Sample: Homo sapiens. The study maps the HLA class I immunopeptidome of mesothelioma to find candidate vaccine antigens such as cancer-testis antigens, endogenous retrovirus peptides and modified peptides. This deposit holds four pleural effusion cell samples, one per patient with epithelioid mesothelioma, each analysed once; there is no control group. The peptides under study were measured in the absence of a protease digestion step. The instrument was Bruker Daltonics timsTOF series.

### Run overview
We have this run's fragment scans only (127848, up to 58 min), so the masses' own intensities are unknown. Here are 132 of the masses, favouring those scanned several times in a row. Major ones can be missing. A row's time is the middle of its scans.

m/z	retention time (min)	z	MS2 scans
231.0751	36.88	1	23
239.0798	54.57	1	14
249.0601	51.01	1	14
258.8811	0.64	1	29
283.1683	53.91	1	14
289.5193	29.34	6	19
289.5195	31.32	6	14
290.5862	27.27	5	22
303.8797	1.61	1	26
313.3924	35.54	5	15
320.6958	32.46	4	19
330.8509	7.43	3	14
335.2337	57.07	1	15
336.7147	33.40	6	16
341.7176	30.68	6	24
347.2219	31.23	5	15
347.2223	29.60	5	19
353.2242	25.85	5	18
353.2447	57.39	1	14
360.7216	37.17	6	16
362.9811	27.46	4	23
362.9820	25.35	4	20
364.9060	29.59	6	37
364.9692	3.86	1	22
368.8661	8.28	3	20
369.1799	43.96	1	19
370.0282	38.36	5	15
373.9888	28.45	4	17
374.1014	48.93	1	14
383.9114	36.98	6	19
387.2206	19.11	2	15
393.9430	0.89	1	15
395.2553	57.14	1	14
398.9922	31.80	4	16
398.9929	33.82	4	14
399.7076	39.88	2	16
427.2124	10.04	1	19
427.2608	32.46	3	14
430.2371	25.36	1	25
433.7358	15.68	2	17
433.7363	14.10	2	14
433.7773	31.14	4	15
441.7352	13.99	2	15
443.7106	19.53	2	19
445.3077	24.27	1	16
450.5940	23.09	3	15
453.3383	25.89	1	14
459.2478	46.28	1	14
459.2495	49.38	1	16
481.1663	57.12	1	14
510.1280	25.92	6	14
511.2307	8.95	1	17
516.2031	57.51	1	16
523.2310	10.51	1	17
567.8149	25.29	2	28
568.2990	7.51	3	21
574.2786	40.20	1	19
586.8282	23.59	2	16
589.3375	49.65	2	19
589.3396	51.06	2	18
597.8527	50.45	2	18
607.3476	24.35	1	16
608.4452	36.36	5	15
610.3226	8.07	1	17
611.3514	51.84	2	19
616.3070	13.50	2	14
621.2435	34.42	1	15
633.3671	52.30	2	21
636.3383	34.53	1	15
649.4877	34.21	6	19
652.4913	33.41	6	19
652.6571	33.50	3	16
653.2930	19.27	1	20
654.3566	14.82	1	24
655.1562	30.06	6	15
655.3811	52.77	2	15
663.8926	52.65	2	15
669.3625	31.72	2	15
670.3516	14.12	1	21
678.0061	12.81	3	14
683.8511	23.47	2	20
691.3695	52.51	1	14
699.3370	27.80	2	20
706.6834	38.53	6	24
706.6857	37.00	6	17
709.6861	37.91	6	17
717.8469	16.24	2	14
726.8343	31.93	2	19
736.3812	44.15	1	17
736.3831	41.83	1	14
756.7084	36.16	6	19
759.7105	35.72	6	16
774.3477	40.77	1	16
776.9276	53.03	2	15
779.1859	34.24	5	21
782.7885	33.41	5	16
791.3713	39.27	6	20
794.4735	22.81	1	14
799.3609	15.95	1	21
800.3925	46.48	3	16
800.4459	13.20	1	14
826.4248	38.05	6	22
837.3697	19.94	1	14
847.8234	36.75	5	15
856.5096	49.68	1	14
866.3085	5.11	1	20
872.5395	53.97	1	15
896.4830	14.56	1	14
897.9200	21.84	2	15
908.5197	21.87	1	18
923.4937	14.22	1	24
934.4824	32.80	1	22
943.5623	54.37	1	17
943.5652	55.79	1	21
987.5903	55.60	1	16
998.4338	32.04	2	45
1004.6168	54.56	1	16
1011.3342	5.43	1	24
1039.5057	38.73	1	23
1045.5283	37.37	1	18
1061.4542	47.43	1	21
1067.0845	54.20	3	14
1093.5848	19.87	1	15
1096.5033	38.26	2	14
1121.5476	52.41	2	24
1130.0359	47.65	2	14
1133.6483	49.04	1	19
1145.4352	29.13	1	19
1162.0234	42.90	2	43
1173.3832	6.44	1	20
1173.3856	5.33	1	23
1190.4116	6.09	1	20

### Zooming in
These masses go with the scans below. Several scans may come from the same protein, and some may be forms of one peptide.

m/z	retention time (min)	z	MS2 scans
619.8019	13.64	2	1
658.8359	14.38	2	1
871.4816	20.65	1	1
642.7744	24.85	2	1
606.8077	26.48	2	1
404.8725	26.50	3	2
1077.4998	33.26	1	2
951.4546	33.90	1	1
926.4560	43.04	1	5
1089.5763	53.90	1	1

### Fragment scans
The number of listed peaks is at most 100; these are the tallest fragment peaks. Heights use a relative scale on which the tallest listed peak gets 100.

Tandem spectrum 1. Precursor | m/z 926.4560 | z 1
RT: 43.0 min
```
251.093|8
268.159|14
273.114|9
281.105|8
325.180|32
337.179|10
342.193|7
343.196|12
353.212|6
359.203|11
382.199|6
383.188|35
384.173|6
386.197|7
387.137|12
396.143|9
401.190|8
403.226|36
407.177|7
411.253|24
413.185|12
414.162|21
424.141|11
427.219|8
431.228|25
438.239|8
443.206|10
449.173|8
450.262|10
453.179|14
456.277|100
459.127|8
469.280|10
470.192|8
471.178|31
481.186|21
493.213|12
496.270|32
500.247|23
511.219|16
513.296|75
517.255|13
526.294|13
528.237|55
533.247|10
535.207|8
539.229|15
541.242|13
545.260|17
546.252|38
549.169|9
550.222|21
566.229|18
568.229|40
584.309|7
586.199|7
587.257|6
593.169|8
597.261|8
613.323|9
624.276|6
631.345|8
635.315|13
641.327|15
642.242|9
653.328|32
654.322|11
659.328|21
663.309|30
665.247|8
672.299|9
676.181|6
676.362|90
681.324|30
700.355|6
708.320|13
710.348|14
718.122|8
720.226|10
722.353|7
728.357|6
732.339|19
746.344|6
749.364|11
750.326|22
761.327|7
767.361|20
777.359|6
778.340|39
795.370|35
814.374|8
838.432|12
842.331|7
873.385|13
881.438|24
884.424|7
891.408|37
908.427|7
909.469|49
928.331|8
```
Ions assigned: 251.093 -> b2 | 268.159 -> GPL internal | 325.180 -> PLN internal | 382.199 -> GPLN internal | 414.162 -> b3 | 431.228 -> YGPL internal | 453.179 -> b4-H2O | 456.277 -> y4 | 471.178 -> b4 | 496.270 -> y5-NH3 | 513.296 -> y5 | 550.222 -> b5-H2O | 568.229 -> b5 | 653.328 -> a6 | 654.322 -> a6 iso1 | 659.328 -> y6-NH3 | 663.309 -> b6-H2O | 676.362 -> y6 | 681.324 -> b6 | 767.361 -> a7 | 777.359 -> b7-H2O | 778.340 -> b7-NH3 | 795.370 -> b7 | 908.427 -> precursor-H2O | 909.469 -> precursor-NH3
Peptide: SYYGPLNL, 0.99
Protein: Sphingolipid delta(4)-desaturase DES1 (DEGS1, O15121)

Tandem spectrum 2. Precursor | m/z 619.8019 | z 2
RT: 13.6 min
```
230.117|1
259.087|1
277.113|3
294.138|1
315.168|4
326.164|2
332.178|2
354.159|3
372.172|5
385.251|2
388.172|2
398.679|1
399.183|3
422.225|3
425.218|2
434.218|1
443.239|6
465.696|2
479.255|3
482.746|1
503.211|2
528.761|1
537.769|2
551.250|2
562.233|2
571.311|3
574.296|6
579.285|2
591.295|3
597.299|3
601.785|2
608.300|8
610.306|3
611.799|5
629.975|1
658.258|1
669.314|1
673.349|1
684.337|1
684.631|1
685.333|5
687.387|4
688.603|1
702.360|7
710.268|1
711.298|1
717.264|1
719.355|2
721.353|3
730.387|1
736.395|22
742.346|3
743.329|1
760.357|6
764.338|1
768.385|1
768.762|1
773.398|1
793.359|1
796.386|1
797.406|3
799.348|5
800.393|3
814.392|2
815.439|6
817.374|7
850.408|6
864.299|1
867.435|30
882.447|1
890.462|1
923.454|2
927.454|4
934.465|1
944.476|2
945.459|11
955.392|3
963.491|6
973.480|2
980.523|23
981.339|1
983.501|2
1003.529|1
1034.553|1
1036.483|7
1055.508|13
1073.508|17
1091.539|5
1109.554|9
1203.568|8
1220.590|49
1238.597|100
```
Ions assigned: 259.087 -> b2 | 277.113 -> y2-NH3 | 294.138 -> y2 | 315.168 -> KEG internal | 354.159 -> b3-H2O | 372.172 -> b3 | 422.225 -> y3 | 425.218 -> y7-H2O++ | 434.218 -> y7++ | 479.255 -> y4 | 503.211 -> b4 | 528.761 -> b9-NH3++ | 591.295 -> y5-NH3 | 608.300 -> y5 | 719.355 -> y6-NH3 | 736.395 -> y6 | 742.346 -> b6-H2O | 743.329 -> b6-NH3 | 760.357 -> b6 | 799.348 -> b7-H2O | 817.374 -> b7 | 850.408 -> y7-NH3 | 867.435 -> y7 | 927.454 -> b8-H2O | 945.459 -> b8 | 963.491 -> y8-NH3 | 980.523 -> y8 | 1055.508 -> b9-H2O | 1073.508 -> b9 | 1091.539 -> y9-H2O | 1109.554 -> y9 | 1238.597 -> precursor
Peptide: EEIMKEGKQF, 0.99
Protein: Acyl-coenzyme A diphosphatase NUDT19 (NUDT19, A8MXV4)

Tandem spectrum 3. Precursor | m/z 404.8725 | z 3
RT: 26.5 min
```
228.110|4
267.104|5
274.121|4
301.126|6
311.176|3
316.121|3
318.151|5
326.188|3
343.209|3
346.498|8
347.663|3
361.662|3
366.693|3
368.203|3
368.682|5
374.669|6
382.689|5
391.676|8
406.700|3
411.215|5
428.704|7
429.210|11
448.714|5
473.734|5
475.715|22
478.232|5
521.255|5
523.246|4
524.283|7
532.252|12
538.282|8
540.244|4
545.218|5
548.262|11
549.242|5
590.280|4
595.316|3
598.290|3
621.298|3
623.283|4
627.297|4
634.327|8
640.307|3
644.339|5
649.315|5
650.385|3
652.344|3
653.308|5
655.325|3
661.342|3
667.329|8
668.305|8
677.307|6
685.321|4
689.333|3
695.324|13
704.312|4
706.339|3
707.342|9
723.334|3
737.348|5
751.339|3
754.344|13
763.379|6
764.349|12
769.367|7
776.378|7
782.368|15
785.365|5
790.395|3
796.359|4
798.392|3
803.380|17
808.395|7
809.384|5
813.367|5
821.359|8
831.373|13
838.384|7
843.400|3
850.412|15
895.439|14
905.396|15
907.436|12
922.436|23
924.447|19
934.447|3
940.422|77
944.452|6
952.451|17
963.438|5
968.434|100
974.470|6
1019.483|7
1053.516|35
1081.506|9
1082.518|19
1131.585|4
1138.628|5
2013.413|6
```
Ions assigned: 301.126 -> b2 | 382.689 -> b6-H2O++ | 391.676 -> b6++ | 411.215 -> b3-H2O | 429.210 -> b3 | 475.715 -> b7-H2O++ | 532.252 -> b8-H2O++ | 538.282 -> y8++ | 548.262 -> b4-H2O | 549.242 -> b4-NH3 | 667.329 -> a5 | 677.307 -> b5-H2O | 695.324 -> b5 | 764.349 -> b6-H2O | 782.368 -> b6 | 895.439 -> y7-NH3 | 968.434 -> b7 | 1053.516 -> a8 | 1081.506 -> b8
Peptide: HYKHESWLL, 0.99
Protein: Deoxycytidine kinase (DCK, P27707)

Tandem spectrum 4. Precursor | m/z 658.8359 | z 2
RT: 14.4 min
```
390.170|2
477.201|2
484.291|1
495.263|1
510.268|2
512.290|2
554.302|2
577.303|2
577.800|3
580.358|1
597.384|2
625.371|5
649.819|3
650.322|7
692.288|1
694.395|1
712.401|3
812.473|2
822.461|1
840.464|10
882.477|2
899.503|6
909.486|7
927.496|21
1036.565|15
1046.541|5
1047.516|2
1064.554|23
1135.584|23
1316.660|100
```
Ions assigned: 390.170 -> y3 | 477.201 -> y4 | 484.291 -> a4 | 495.263 -> b4-NH3 | 512.290 -> b4 | 597.384 -> a5 | 625.371 -> b5 | 649.819 -> precursor-H2O++ | 650.322 -> precursor-NH3++ | 692.288 -> y6 | 694.395 -> b6-H2O | 712.401 -> b6 | 812.473 -> a7 | 822.461 -> b7-H2O | 840.464 -> b7 | 899.503 -> a8 | 909.486 -> b8-H2O | 927.496 -> b8 | 1036.565 -> a9 | 1046.541 -> b9-H2O | 1047.516 -> b9-NH3 | 1064.554 -> b9 | 1135.584 -> b10 | 1316.660 -> precursor
Peptide: RQNLLSQSHAY, 0.99
Protein: Spectrin beta chain, non-erythrocytic 1 (SPTBN1, Q01082)

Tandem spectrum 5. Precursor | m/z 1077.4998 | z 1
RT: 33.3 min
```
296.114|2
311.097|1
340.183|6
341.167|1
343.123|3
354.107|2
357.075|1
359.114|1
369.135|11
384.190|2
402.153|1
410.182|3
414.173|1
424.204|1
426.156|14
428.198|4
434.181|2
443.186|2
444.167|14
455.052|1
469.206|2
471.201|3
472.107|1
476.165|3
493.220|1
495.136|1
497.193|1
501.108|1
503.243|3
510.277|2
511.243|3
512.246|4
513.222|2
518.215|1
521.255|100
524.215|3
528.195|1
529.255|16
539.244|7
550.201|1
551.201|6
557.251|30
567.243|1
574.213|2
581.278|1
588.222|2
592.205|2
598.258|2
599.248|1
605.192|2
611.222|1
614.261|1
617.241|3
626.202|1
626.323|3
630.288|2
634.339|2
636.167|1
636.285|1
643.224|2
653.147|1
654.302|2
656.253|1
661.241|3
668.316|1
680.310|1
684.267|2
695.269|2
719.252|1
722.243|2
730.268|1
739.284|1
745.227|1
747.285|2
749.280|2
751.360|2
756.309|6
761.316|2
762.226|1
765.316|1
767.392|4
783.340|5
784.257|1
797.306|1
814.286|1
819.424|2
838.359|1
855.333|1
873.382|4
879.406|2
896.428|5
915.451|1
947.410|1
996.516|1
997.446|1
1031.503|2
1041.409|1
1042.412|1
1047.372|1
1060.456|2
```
Ions assigned: 340.183 -> PLE internal | 424.204 -> y3 | 426.156 -> b4-H2O | 444.167 -> b4 | 503.243 -> y4-H2O | 521.255 -> y4 | 529.255 -> a5 | 539.244 -> b5-H2O | 557.251 -> b5 | 634.339 -> y5 | 654.302 -> b6 | 767.392 -> b7 | 819.424 -> y7 | 879.406 -> b8-NH3 | 896.428 -> b8
Peptide: EEQGIPLEY, 0.99
Protein: Deoxycytidine kinase (DCK, P27707)

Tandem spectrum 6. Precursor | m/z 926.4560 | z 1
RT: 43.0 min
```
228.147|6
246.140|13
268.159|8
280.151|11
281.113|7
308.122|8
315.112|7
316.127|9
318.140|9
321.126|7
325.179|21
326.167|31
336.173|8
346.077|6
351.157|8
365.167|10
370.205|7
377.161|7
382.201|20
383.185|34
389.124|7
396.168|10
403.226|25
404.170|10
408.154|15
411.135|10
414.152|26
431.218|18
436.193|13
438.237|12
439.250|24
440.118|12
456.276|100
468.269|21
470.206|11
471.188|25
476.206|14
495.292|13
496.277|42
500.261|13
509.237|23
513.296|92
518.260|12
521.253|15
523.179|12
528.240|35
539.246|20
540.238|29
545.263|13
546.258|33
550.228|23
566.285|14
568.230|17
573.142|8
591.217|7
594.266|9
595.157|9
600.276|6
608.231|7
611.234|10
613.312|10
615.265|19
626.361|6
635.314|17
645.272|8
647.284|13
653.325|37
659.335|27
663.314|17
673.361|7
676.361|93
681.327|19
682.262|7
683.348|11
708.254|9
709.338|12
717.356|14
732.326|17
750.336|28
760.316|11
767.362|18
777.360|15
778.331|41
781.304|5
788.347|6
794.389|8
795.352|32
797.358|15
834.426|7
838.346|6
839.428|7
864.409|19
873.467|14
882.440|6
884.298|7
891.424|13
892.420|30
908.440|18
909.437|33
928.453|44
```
Same precursor as scan 1 and at about the same time. Shared peaks include that scan's b3, b4, b5, b6, b7, y4, y5 and y6.
Ions assigned: 246.140 -> y2 | 268.159 -> GPL internal | 318.140 -> YGP internal | 325.179 -> PLN internal | 382.201 -> GPLN internal | 414.152 -> b3 | 431.218 -> YGPL internal | 439.250 -> y4-NH3 | 456.276 -> y4 | 471.188 -> b4 | 496.277 -> y5-NH3 | 513.296 -> y5 | 540.238 -> a5 | 550.228 -> b5-H2O | 568.230 -> b5 | 653.325 -> a6 | 659.335 -> y6-NH3 | 663.314 -> b6-H2O | 676.361 -> y6 | 681.327 -> b6 | 767.362 -> a7 | 777.360 -> b7-H2O | 778.331 -> b7-NH3 | 795.352 -> b7 | 839.428 -> y7 | 908.440 -> precursor-H2O | 909.437 -> precursor-NH3
Peptide: SYYGPLNL, 0.99
Protein: Sphingolipid delta(4)-desaturase DES1 (DEGS1, O15121)

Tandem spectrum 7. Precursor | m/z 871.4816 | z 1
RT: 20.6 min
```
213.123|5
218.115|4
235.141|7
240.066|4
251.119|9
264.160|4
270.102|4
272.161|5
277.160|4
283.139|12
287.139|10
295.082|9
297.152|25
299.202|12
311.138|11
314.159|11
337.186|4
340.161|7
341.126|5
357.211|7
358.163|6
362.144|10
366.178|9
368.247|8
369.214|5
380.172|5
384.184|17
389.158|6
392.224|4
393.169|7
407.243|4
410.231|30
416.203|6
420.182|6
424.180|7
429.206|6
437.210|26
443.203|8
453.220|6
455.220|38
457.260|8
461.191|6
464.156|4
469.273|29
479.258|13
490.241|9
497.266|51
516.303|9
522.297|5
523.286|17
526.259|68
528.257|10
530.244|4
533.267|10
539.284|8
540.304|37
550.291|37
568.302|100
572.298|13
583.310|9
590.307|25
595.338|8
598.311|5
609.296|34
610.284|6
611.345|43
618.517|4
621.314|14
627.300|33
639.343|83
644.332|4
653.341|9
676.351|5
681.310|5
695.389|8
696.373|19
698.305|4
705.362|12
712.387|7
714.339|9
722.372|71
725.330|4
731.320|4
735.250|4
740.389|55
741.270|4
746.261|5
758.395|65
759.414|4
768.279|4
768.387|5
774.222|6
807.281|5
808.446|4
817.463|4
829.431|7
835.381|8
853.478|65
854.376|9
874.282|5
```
Ions assigned: 297.152 -> PAQ internal | 357.211 -> y4-H2O | 358.163 -> AQSA internal | 384.184 -> PAQS internal | 392.224 -> b4-H2O | 410.231 -> b4 | 455.220 -> PAQSA internal | 469.273 -> a5 | 479.258 -> b5-H2O | 497.266 -> b5 | 526.259 -> PAQSAA internal | 540.304 -> a6 | 550.291 -> b6-H2O | 568.302 -> b6 | 572.298 -> y6-H2O | 590.307 -> y6 | 611.345 -> a7 | 639.343 -> b7 | 712.387 -> a8 | 722.372 -> b8-H2O | 740.389 -> b8 | 758.395 -> y8
Peptide: LPAQSAATL, 0.99
Protein: Spectrin beta chain, non-erythrocytic 1 (SPTBN1, Q01082)

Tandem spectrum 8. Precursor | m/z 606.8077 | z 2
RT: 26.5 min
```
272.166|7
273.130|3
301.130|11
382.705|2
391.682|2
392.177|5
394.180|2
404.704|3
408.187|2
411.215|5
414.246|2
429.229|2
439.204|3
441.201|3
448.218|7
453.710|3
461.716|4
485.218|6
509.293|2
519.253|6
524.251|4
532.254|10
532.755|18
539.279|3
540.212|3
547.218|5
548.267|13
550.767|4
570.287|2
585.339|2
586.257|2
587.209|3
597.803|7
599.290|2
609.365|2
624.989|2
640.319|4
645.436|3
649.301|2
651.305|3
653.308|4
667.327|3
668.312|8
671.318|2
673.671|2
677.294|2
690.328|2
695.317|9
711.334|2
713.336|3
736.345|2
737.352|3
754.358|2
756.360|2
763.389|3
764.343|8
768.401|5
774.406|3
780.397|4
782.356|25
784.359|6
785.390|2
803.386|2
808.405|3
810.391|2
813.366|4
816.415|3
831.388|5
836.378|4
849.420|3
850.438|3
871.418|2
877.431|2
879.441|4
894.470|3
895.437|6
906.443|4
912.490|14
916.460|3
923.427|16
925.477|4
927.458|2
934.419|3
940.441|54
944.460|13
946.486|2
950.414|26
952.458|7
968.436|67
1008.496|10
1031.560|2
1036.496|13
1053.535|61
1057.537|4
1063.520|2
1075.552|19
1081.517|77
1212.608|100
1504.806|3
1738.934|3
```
The same neutral mass as scan 3, at another charge and at about the same time. Recurring here: scan 3's b2, b5, b6, b6++, b7 and b8.
Ions assigned: 273.130 -> a2 | 301.130 -> b2 | 391.682 -> b6++ | 411.215 -> b3-H2O | 429.229 -> b3 | 532.254 -> b8-H2O++ | 532.755 -> b8-NH3++ | 540.212 -> HESW internal | 548.267 -> b4-H2O | 597.803 -> precursor-H2O++ | 667.327 -> a5 | 695.317 -> b5 | 754.358 -> a6 | 764.343 -> b6-H2O | 782.356 -> b6 | 912.490 -> y7 | 940.441 -> a7 | 950.414 -> b7-H2O | 968.436 -> b7 | 1053.535 -> a8 | 1057.537 -> y8-H2O | 1075.552 -> y8 | 1081.517 -> b8 | 1212.608 -> precursor
Peptide: HYKHESWLL, 0.99
Protein: Deoxycytidine kinase (DCK, P27707)

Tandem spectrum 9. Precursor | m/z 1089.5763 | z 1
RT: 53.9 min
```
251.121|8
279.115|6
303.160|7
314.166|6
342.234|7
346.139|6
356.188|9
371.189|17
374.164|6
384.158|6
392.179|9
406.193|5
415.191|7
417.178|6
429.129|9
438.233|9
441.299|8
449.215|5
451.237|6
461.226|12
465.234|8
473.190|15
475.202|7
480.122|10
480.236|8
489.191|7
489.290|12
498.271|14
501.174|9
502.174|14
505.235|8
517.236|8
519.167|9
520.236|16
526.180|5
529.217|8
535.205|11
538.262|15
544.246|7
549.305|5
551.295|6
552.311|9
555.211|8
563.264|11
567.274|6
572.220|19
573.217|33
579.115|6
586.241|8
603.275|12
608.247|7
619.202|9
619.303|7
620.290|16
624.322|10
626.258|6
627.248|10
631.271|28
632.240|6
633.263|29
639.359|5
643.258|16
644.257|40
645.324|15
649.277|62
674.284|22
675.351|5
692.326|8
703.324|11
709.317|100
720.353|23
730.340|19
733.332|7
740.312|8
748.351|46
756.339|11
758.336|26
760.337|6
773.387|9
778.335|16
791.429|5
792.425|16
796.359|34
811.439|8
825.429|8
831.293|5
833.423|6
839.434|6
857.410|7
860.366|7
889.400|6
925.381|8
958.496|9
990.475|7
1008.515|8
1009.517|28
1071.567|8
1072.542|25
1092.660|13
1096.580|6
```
Ions assigned: 342.234 -> y3 | 392.179 -> b3 | 441.299 -> y4 | 520.236 -> b4 | 631.271 -> b5-H2O | 632.240 -> b5-NH3 | 649.277 -> b5 | 720.353 -> a6 | 730.340 -> b6-H2O | 748.351 -> b6 | 958.496 -> b8 | 1071.567 -> precursor-H2O | 1072.542 -> precursor-NH3
Peptide: DYLQEVPIL, 0.99
Protein: Deoxycytidine kinase (DCK, P27707)
Likely co-fragmented peptide: FFSPM(+15.99)LGEF (1+, m/z 1090.48): 465.234 -> y4 | 626.258 -> b5 | 709.317 -> y6 | 796.359 -> b7

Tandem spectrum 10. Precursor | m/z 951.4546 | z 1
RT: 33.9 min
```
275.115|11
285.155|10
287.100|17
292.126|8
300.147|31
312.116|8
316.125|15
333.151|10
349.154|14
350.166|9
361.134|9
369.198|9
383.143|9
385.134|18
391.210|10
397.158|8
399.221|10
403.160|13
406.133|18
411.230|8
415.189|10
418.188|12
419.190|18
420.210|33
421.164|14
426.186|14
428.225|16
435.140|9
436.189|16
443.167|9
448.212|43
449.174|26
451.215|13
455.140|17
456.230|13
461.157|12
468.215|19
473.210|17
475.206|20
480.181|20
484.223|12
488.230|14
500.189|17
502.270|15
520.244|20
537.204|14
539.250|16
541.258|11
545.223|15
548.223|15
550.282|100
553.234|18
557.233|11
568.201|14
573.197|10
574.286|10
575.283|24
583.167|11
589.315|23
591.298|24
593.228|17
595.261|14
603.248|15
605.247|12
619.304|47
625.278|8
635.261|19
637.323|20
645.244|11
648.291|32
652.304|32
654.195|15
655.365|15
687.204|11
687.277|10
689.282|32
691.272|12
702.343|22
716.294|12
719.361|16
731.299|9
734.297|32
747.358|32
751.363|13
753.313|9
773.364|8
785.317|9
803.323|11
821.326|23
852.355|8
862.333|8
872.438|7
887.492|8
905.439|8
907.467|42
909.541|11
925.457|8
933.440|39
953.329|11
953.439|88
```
Ions assigned: 300.147 -> b3 | 333.151 -> y2 | 399.221 -> b4 | 456.230 -> b5 | 553.234 -> y4 | 591.298 -> a6 | 619.304 -> b6 | 635.261 -> y5-NH3 | 652.304 -> y5 | 719.361 -> a7 | 747.358 -> b7 | 751.363 -> y6 | 933.440 -> precursor-H2O
Peptide: AEVVGYQW, 0.99
Protein: Acyl-coenzyme A diphosphatase NUDT19 (NUDT19, A8MXV4)

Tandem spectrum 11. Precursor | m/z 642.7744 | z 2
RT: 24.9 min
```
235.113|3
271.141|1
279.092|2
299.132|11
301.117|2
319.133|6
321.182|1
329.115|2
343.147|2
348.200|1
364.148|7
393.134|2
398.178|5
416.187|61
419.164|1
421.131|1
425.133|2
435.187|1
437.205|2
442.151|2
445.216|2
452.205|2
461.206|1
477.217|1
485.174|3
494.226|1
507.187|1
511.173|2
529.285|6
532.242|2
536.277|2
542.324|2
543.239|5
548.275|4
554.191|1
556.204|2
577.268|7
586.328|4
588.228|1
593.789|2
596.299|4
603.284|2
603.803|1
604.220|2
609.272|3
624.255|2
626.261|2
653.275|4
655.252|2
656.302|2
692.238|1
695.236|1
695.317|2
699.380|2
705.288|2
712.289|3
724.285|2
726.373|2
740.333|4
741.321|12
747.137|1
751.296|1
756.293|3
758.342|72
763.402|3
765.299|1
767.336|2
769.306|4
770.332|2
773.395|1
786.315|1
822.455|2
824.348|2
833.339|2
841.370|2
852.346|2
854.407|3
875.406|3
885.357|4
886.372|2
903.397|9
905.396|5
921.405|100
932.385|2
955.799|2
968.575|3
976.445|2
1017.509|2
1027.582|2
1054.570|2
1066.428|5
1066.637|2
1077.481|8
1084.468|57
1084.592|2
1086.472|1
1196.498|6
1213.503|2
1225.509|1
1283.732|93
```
Ions assigned: 235.113 -> PH internal | 279.092 -> YD internal | 319.133 -> y2 | 348.200 -> LPH internal | 364.148 -> b3 | 393.134 -> YDN internal | 398.178 -> y3-H2O | 416.187 -> y3 | 442.151 -> YYD internal | 452.205 -> y7-H2O++ | 461.206 -> y7++ | 543.239 -> b9-H2O++ | 556.204 -> YYDN internal | 740.333 -> y6-H2O | 741.321 -> y6-NH3 | 756.293 -> b6 | 758.342 -> y6 | 852.346 -> b7-NH3 | 903.397 -> y7-H2O | 921.405 -> y7 | 1084.468 -> y8 | 1196.498 -> y9-NH3 | 1213.503 -> y9
Peptide: AEYYDNLPHY, 0.99
Protein: Sphingolipid delta(4)-desaturase DES1 (DEGS1, O15121)

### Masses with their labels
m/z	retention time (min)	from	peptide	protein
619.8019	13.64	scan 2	EEIMKEGKQF	NUDT19
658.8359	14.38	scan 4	RQNLLSQSHAY	SPTBN1
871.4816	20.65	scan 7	LPAQSAATL	SPTBN1
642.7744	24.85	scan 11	AEYYDNLPHY	DEGS1
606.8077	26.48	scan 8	HYKHESWLL	DCK
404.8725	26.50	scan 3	HYKHESWLL	DCK
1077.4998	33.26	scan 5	EEQGIPLEY	DCK
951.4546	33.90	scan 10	AEVVGYQW	NUDT19
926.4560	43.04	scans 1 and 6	SYYGPLNL	DEGS1
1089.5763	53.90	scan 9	DYLQEVPIL	DCK

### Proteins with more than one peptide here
- Scans 1, 6 and 11: 2 peptides of Sphingolipid delta(4)-desaturase DES1 (DEGS1, O15121). These scans cover residues 244-251 and 281-290 of its 323 residues.
- Scans 2 and 10: 2 peptides of Acyl-coenzyme A diphosphatase NUDT19 (NUDT19, A8MXV4). These scans cover residues 232-239 and 330-339 of its 375 residues.
- Scans 3, 5, 8 and 9: 3 peptides of Deoxycytidine kinase (DCK, P27707). These scans cover residues 196-204, 209-217 and 226-234 of its 260 residues.
- Scans 4 and 7: 2 peptides of Spectrin beta chain, non-erythrocytic 1 (SPTBN1, Q01082). These scans cover residues 1161-1171 and 2180-2188 of its 2364 residues.